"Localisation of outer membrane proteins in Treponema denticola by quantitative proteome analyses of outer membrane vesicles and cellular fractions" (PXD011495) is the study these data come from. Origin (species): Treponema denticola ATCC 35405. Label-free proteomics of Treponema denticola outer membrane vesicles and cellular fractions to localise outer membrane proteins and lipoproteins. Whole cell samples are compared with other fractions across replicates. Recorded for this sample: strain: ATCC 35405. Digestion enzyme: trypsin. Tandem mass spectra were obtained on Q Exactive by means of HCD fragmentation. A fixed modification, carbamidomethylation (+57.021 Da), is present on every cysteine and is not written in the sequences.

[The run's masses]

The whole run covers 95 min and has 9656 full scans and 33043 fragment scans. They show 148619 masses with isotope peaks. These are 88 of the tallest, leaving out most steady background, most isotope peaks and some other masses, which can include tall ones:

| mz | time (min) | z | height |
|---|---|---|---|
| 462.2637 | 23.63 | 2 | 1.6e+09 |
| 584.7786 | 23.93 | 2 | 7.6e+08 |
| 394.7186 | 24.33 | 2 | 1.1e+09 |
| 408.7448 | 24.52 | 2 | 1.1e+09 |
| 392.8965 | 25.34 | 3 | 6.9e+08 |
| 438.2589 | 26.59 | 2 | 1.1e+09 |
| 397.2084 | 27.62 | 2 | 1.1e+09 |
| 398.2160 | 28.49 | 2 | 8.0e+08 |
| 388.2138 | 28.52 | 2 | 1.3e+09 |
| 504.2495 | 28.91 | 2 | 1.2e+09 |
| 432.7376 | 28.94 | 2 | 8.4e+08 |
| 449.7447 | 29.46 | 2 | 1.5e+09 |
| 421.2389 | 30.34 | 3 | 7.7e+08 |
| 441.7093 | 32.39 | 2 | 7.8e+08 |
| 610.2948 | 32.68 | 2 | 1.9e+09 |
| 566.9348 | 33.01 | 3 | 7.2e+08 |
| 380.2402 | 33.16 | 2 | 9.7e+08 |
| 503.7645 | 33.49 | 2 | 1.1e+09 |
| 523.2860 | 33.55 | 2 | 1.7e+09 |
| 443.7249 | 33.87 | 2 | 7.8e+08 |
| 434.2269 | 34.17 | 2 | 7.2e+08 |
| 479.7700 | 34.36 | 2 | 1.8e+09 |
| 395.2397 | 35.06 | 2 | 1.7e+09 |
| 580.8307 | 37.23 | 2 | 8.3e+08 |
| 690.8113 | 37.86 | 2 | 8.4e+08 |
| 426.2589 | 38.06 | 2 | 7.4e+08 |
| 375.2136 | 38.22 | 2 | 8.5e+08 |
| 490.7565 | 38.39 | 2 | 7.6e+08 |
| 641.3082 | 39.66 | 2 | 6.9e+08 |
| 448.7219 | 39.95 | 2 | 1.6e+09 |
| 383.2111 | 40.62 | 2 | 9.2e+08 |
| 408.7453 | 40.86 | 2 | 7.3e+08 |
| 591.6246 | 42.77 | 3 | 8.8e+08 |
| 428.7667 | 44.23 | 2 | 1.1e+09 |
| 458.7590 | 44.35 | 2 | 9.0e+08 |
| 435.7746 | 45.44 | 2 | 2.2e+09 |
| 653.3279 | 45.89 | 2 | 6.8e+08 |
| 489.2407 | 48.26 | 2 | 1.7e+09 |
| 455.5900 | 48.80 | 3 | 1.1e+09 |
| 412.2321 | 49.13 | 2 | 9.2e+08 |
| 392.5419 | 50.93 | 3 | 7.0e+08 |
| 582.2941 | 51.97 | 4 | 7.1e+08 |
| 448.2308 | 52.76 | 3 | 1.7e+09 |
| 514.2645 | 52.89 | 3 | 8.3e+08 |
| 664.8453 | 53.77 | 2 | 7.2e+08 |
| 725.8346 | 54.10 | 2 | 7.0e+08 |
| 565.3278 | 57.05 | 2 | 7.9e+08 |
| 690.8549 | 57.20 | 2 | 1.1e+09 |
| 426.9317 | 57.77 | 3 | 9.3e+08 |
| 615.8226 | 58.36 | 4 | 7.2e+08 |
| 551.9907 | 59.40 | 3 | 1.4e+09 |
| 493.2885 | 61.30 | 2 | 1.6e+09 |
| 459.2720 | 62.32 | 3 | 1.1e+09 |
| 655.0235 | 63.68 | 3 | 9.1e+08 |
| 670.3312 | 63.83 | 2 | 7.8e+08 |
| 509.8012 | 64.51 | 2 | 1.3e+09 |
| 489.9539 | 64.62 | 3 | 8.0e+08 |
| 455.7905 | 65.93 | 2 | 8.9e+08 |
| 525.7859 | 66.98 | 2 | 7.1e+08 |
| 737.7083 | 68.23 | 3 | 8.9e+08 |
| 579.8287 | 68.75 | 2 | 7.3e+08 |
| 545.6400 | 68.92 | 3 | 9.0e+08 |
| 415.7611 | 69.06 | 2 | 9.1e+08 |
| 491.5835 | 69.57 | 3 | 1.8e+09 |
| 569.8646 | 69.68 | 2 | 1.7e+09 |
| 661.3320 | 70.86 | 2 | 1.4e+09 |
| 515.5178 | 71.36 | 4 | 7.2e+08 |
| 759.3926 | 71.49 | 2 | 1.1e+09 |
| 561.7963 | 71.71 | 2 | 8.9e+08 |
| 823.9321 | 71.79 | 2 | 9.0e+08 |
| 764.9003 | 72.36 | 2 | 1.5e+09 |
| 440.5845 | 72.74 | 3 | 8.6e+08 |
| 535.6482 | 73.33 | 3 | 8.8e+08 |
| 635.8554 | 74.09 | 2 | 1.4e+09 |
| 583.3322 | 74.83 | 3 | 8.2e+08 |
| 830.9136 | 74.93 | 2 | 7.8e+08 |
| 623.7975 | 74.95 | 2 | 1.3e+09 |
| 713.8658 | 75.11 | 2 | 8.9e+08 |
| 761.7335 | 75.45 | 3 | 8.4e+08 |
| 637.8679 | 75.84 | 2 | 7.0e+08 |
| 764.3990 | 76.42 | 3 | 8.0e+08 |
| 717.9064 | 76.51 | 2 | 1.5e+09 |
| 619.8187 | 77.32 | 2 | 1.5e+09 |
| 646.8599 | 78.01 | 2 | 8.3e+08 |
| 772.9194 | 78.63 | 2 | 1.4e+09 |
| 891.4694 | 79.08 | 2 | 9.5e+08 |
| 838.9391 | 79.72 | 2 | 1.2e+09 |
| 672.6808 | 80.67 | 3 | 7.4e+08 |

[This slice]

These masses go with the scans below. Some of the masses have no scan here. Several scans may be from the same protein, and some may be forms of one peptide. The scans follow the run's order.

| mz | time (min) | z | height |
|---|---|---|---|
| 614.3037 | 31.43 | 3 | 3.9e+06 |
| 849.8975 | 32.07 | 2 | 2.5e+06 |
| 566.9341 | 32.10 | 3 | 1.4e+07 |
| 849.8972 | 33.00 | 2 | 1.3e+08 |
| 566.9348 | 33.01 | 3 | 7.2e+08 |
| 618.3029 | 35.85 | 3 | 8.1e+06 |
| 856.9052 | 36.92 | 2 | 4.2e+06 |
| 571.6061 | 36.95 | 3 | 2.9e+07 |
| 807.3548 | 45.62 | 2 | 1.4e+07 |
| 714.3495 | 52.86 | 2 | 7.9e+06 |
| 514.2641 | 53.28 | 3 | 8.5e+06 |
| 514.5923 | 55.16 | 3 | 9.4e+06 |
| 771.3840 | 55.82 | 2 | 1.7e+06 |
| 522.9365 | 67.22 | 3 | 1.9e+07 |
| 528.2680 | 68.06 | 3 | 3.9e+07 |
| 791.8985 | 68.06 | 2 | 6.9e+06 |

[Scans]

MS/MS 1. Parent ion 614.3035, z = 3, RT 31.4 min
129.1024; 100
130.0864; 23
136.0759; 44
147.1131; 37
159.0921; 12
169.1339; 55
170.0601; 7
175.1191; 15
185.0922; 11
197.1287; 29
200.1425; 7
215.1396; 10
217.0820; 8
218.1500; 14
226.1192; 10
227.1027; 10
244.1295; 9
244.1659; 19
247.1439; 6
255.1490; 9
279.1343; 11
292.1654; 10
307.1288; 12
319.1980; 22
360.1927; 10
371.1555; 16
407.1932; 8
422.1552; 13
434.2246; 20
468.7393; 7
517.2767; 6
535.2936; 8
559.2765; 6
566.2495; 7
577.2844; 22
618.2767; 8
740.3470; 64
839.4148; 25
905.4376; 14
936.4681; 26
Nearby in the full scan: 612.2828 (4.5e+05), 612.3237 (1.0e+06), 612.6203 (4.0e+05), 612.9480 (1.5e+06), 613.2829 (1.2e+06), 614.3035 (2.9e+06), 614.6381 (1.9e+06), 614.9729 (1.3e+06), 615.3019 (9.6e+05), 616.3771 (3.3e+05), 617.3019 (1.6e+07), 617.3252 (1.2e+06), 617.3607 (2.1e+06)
Hits:
* KYKDPSGEPVYE(me)DTAK: 0.90
What each peak is: 129.10 (y1-H2O), 740.35 (y6), 169.13 (internal-PV-CO), 136.08 (Imm-Y), 147.11 (y1), 197.13 (internal-PV), 936.47 (y8), 839.41 (y7), 130.09 (y1-NH3), 319.20 (y3), 577.28 (y5), 434.22 (y4), 371.16 (internal-PSGE), 218.15 (y2), 905.44 (b8), 422.16 (internal-YE(me)D), 307.13 (internal-YE(me)), 185.09 (internal-PS), 279.13 (internal-YE(me)-CO), 360.19 (b6++), 292.17 (b2), 227.10 (internal-EP), 244.13 (internal-KD), 618.28 (internal-PVYE(me)D), 535.29 (b4), 407.19 (internal-YKD), 217.08 (internal-DT), 468.74 (y8++), 517.28 (b4-H2O), 559.28 (y5-H2O)

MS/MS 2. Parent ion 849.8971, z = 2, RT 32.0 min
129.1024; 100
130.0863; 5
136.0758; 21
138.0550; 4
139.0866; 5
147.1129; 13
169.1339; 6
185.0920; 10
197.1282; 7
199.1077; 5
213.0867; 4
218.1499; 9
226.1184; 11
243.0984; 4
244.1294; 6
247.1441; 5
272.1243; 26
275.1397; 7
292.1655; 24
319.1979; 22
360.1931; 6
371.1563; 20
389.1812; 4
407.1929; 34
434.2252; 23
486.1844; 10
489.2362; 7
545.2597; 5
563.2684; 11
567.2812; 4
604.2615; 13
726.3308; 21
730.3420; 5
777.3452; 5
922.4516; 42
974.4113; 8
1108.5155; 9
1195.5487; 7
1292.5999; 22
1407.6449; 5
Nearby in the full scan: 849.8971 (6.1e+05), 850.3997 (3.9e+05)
Compared with scan 1, this peptide measures about 142.11 Da lighter. Recurring here: scan 1's y1, y2, y3 and y4.
Hits:
* YKDPSGEPVYEDTAK: 0.99
What each peak is: 129.10 (y1-H2O), 922.45 (y8), 407.19 (b3), 292.17 (b2), 434.23 (y4), 319.20 (y3), 1292.60 (y12), 726.33 (y6), 136.08 (Imm-Y), 371.16 (internal-PSGE), 147.11 (y1), 604.26 (internal-PVYED), 563.27 (y5), 185.09 (internal-PS), 1108.52 (y10), 218.15 (y2), 275.14 (b2-NH3), 489.24 (internal-EPVY), 197.13 (internal-PV), 1195.55 (y11), 169.13 (internal-PV-CO), 244.13 (internal-KD), 360.19 (internal-PVY), 130.09 (y1-NH3), 777.35 (b7), 545.26 (y5-H2O), 213.09 (internal-DP), 567.28 (internal-PSGEPV)

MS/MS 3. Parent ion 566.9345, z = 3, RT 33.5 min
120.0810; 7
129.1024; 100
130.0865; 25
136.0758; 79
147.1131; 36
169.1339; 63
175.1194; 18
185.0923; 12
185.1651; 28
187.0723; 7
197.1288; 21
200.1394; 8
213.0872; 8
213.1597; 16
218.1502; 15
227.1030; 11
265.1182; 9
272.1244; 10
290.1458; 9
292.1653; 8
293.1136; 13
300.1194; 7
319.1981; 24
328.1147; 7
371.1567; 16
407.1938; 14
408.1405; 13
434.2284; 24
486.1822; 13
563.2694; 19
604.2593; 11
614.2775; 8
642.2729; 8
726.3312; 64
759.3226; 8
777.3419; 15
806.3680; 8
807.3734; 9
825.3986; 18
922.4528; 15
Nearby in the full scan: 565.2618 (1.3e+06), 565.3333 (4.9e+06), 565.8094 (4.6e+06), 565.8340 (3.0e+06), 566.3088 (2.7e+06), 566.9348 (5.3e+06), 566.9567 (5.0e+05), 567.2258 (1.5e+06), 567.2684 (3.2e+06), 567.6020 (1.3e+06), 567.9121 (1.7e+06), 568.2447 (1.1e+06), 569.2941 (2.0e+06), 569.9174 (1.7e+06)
Same neutral mass as scan 2, at another charge, but 2 min later. Shared peaks include scan 2's b7, y1, y2, y3, y4, y5, y6 and y8.
Hits:
* YKDPSGEPVYEDTAK: 0.99
What each peak is: 129.10 (y1-H2O), 136.08 (Imm-Y), 726.33 (y6), 169.13 (internal-PV-CO), 147.11 (y1), 130.09 (y1-NH3), 319.20 (y3), 434.23 (y4), 197.13 (internal-PV), 563.27 (y5), 825.40 (y7), 371.16 (internal-PSGE), 218.15 (y2), 922.45 (y8), 777.34 (b7), 407.19 (b3), 408.14 (internal-YED), 293.11 (internal-YE), 185.09 (internal-PS), 604.26 (internal-PVYED), 227.10 (internal-EP), 265.12 (internal-YE-CO), 200.14 (y2-H2O), 292.17 (b2), 213.09 (internal-DP), 187.07 (internal-GE), 300.12 (internal-DPS)

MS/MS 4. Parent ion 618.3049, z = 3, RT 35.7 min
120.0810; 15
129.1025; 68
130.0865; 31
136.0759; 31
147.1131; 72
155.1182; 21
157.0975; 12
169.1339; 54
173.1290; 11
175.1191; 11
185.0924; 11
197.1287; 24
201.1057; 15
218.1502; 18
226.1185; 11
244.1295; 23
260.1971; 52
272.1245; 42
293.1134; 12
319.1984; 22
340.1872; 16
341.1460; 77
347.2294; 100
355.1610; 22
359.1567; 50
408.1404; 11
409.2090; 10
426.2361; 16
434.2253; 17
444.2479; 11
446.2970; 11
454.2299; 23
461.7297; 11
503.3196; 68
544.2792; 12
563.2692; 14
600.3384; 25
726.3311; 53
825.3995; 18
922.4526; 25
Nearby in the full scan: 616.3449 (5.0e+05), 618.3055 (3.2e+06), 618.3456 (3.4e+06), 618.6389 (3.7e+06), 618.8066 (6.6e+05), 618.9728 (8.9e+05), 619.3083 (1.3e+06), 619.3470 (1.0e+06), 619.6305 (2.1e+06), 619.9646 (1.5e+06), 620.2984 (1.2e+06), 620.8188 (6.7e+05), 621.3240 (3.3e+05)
Relative to scan 1, this peptide measures about 12.00 Da heavier. Recurring here: scan 1's y1, y2, y3 and y4.
Hits:
* (+26)-KYKDPSGEPVYEDTAK: 0.90
What each peak is: 147.11 (y1), 129.10 (y1-H2O), 726.33 (y6), 130.09 (y1-NH3), 136.08 (Imm-Y), 922.45 (y8), 319.20 (y3), 155.12 (b1), 825.40 (y7), 218.15 (y2), 434.23 (y4), 563.27 (y5), 544.28 (b4-NH3), 408.14 (internal-YED), 461.73 (y8++)

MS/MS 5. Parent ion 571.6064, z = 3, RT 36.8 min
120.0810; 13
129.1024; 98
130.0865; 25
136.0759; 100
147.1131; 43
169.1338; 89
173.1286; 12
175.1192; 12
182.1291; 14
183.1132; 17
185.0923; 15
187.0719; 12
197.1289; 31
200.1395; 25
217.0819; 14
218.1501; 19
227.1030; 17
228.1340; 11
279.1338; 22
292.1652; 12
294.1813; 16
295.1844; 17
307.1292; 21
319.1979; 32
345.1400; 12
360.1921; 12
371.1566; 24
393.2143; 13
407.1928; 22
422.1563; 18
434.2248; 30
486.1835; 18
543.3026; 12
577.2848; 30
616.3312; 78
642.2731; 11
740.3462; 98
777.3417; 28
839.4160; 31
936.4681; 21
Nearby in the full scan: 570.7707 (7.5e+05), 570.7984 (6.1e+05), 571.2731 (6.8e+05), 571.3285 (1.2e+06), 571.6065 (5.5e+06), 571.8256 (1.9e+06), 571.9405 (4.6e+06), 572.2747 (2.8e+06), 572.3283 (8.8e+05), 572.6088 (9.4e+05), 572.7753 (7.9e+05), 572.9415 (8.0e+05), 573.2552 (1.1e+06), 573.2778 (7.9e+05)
Relative to scan 3, the neutral mass is about 14.02 Da heavier. Shared peaks include scan 3's b2, b3, b7, y1, y2, y3 and y4. Moved by the same mass: scan 3's y5 to 577.28, y6 to 740.35, y7 to 839.42, y8 to 936.47.
Hits:
* YKDPSGEPVYE(me)DTAK: 0.90
What each peak is: 136.08 (Imm-Y), 129.10 (y1-H2O), 740.35 (y6), 169.13 (internal-PV-CO), 147.11 (y1), 319.20 (y3), 197.13 (internal-PV), 839.42 (y7), 434.22 (y4), 577.28 (y5), 777.34 (b7), 200.14 (y2-H2O), 130.09 (y1-NH3), 371.16 (internal-PSGE), 407.19 (b3), 279.13 (internal-YE(me)-CO), 936.47 (y8), 307.13 (internal-YE(me)), 218.15 (y2), 422.16 (internal-YE(me)D), 227.10 (internal-EP), 185.09 (internal-PS), 217.08 (internal-DT), 292.17 (b2), 360.19 (internal-PVY), 187.07 (internal-GE)

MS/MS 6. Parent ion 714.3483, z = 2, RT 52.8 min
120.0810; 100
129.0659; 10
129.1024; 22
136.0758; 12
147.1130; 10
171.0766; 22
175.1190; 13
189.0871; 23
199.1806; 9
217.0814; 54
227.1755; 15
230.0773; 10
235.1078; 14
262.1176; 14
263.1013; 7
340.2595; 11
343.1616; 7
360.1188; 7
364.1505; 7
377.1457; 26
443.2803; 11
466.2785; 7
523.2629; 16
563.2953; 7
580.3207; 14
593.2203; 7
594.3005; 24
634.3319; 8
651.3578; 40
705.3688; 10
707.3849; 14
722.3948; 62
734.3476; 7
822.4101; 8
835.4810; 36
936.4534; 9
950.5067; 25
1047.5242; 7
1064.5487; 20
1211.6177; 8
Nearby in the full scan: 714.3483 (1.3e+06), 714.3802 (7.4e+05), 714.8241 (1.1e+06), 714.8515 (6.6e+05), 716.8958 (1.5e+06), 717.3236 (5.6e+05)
Hits:
* TDFNDLAANYRK: 0.99
What each peak is: 120.08 (Imm-F), 722.39 (y6), 217.08 (b2), 651.36 (y5), 835.48 (y7), 377.15 (internal-DFN), 950.51 (y8), 189.09 (a2), 129.10 (y1-H2O), 1064.55 (y9), 235.11 (internal-DF-CO), 262.12 (internal-FN), 580.32 (y4), 136.08 (Imm-Y), 705.37 (y6-NH3), 147.11 (y1), 230.08 (internal-ND), 634.33 (y5-NH3), 1211.62 (y10), 466.28 (y3), 364.15 (b3), 593.22 (b5), 343.16 (internal-NDL), 263.10 (internal-DF), 563.30 (y4-NH3), 1047.52 (y9-NH3)

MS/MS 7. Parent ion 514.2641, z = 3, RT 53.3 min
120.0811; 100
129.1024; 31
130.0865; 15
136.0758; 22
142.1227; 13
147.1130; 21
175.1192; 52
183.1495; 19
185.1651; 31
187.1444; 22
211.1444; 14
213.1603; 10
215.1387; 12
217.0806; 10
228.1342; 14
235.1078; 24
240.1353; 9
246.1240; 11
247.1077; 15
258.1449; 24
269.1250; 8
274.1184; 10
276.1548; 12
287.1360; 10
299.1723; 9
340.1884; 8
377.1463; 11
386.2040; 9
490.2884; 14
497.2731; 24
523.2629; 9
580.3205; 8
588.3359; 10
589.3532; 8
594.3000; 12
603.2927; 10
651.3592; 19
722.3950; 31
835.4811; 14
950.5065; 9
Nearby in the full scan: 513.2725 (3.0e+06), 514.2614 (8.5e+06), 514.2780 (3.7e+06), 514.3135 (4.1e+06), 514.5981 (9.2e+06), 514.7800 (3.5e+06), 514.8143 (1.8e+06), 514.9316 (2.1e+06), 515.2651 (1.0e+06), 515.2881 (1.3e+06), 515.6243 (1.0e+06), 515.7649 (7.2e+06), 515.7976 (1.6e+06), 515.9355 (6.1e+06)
Relative to scan 6, this peptide measures about 113.09 Da heavier. Recurring here: that scan's y1, y4, y5, y6, y7 and y8.
Hits:
* ITDFNDLAANYRK: 0.99
What each peak is: 120.08 (Imm-F), 129.10 (y1-H2O), 722.40 (y6), 187.14 (a2), 136.08 (Imm-Y), 147.11 (y1), 651.36 (y5), 130.09 (y1-NH3), 835.48 (y7), 215.14 (b2), 377.15 (internal-DFN), 950.51 (y8), 580.32 (y4)

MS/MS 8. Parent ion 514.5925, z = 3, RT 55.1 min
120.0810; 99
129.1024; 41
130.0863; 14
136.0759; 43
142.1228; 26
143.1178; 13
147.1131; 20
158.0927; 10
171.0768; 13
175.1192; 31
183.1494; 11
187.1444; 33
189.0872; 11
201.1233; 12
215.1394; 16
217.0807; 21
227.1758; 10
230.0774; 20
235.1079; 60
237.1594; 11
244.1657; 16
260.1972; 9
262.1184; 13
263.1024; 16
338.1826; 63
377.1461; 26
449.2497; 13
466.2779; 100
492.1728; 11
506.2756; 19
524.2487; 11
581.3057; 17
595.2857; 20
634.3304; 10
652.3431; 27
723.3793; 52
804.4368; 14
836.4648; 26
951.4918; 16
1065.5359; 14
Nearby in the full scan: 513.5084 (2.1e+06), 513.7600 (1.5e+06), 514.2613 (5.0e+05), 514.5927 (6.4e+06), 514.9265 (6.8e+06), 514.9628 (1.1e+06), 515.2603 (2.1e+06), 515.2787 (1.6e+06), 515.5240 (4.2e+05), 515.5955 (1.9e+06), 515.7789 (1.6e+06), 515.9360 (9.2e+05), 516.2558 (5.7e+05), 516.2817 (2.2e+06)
Relative to scan 7, the neutral mass is about 0.99 Da heavier. The peaks in common include that scan's b2 and y1. Moved by the same mass: that scan's y4 to 581.31, y5 to 652.34, y6 to 723.38, y7 to 836.46, y8 to 951.49.
Hits:
* ITDFNDLAAN(deam)YRK: 0.99
What each peak is: 466.28 (y3), 120.08 (Imm-F), 235.11 (internal-DF-CO), 723.38 (y6), 136.08 (Imm-Y), 129.10 (y1-H2O), 187.14 (a2), 652.34 (y5), 377.15 (internal-DFN), 836.46 (y7), 217.08 (internal-TD), 147.11 (y1), 230.08 (internal-ND), 581.31 (y4), 215.14 (b2), 951.49 (y8), 263.10 (internal-DF), 1065.54 (y9), 130.09 (y1-NH3), 262.12 (internal-FN), 449.25 (y3-NH3), 189.09 (internal-TD-CO), 492.17 (internal-DFND)

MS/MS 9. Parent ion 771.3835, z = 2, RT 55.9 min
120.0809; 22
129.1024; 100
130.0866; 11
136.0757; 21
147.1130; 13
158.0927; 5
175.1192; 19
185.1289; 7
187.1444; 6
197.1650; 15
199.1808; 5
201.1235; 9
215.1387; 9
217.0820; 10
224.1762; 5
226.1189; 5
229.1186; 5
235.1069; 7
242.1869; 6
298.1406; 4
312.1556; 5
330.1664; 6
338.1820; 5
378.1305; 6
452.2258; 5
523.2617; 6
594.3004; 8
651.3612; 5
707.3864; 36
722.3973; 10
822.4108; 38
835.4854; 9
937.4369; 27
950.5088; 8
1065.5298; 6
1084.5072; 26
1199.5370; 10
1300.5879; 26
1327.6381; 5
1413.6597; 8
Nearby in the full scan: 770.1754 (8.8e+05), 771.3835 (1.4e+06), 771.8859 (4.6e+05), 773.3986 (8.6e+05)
Same neutral mass as scan 8, at another charge. A modification may sit on another residue here, which would move the fragments between the two sites. The peaks in common include that scan's b2, y1 and y9.
Hits:
* ITDFN(deam)DLAANYRK: 0.99
What each peak is: 129.10 (y1-H2O), 120.08 (Imm-F), 136.08 (Imm-Y), 147.11 (y1), 130.09 (y1-NH3), 722.40 (y6), 835.49 (y7), 215.14 (b2), 950.51 (y8), 1065.53 (y9), 378.13 (internal-DFN(deam)), 330.17 (b3), 187.14 (a2), 312.16 (b3-H2O), 1327.64 (y11), 651.36 (y5)

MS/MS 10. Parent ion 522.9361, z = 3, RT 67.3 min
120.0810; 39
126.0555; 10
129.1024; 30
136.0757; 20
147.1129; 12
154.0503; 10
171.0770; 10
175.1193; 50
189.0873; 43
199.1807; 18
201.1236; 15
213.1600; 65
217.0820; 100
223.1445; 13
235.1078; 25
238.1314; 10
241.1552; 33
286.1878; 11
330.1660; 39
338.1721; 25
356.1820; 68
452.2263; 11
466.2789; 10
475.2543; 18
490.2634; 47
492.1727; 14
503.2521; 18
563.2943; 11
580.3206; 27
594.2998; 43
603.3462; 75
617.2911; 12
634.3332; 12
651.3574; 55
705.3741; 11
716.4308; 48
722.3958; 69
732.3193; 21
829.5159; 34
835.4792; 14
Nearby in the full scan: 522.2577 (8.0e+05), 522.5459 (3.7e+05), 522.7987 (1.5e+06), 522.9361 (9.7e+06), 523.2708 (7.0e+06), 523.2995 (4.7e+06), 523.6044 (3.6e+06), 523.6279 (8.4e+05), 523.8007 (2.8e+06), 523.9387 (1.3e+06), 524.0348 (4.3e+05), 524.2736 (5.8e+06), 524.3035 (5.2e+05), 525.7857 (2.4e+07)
Against scan 7, the neutral mass is about 26.02 Da heavier. Shared peaks include that scan's y1, y4, y5, y6 and y7. Shifted by that mass: that scan's b2 to 241.16.
Hits:
* (+26)-ITDFNDLAANYRK: 0.90
What each peak is: 217.08 (internal-TD), 722.40 (y6), 356.18 (b3), 213.16 (a2), 651.36 (y5), 189.09 (internal-TD-CO), 120.08 (Imm-F), 241.16 (b2), 129.10 (y1-H2O), 580.32 (y4), 338.17 (b3-H2O), 732.32 (b6), 136.08 (Imm-Y), 503.25 (b4), 475.25 (a4), 835.48 (y7), 492.17 (internal-DFND), 223.14 (b2-H2O), 147.11 (y1), 634.33 (y5-NH3), 617.29 (b5), 563.29 (y4-NH3), 705.37 (y6-NH3), 286.19 (y2-NH3), 466.28 (y3)

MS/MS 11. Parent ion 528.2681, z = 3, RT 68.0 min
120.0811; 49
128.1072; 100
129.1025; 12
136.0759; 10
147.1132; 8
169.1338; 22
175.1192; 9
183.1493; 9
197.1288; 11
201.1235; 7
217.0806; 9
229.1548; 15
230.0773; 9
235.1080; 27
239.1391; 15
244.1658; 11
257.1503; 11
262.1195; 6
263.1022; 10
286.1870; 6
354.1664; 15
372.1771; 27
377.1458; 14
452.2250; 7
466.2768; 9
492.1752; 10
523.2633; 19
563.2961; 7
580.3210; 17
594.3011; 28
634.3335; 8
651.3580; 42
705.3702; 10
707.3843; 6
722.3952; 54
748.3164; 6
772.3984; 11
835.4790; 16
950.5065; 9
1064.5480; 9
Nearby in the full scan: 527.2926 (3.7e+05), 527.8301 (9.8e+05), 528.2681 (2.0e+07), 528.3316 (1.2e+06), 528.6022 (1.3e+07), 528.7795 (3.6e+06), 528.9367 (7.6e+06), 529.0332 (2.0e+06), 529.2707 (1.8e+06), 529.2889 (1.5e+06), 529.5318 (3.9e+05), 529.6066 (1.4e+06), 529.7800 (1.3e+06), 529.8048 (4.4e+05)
Relative to scan 7, the neutral mass is about 42.01 Da heavier. Shared peaks include scan 7's y1, y4, y5, y6, y7 and y8. Shifted by that mass: scan 7's b2 to 257.15.
Hits:
* (ac)-ITDFNDLAANYRK: 0.90
What each peak is: 128.11 (a1), 722.40 (y6), 120.08 (Imm-F), 651.36 (y5), 235.11 (internal-DF-CO), 372.18 (b3), 580.32 (y4), 835.48 (y7), 239.14 (b2-H2O), 354.17 (b3-H2O), 229.15 (a2), 377.15 (internal-DFN), 129.10 (y1-H2O), 257.15 (b2), 136.08 (Imm-Y), 492.18 (internal-DFND), 263.10 (internal-DF), 705.37 (y6-NH3), 466.28 (y3), 217.08 (internal-TD), 950.51 (y8), 1064.55 (y9), 230.08 (internal-ND), 147.11 (y1), 634.33 (y5-NH3), 563.30 (y4-NH3), 748.32 (b6), 286.19 (y2-NH3), 262.12 (internal-FN)

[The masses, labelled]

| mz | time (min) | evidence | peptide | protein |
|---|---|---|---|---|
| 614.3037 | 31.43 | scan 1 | KYKDPSGEPVYE(me)DTAK | cfpA |
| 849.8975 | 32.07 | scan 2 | YKDPSGEPVYEDTAK | cfpA |
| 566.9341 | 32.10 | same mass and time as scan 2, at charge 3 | YKDPSGEPVYEDTAK | cfpA |
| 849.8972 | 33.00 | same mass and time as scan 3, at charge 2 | YKDPSGEPVYEDTAK | cfpA |
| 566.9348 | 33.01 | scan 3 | YKDPSGEPVYEDTAK | cfpA |
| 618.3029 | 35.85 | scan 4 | (+26)-KYKDPSGEPVYEDTAK | cfpA |
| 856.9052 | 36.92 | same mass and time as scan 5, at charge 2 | YKDPSGEPVYE(me)DTAK | cfpA |
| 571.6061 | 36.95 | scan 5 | YKDPSGEPVYE(me)DTAK | cfpA |
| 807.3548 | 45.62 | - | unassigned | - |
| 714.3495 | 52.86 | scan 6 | TDFNDLAANYRK | cfpA |
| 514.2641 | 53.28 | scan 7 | ITDFNDLAANYRK | cfpA |
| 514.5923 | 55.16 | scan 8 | ITDFNDLAAN(deam)YRK | cfpA |
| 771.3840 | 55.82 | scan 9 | ITDFN(deam)DLAANYRK | cfpA |
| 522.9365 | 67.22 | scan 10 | (+26)-ITDFNDLAANYRK | cfpA |
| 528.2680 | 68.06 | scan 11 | (ac)-ITDFNDLAANYRK | cfpA |
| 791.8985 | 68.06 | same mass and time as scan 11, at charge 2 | (ac)-ITDFNDLAANYRK | cfpA |

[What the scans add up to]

- Scans 1, 2, 3, 4, 5, 6, 7, 8, 9, 10 and 11: 4 peptides of Cytoplasmic filament protein A (cfpA, Q73PF7). These scans cover residues 436-448 and 453-468 of its 682 residues.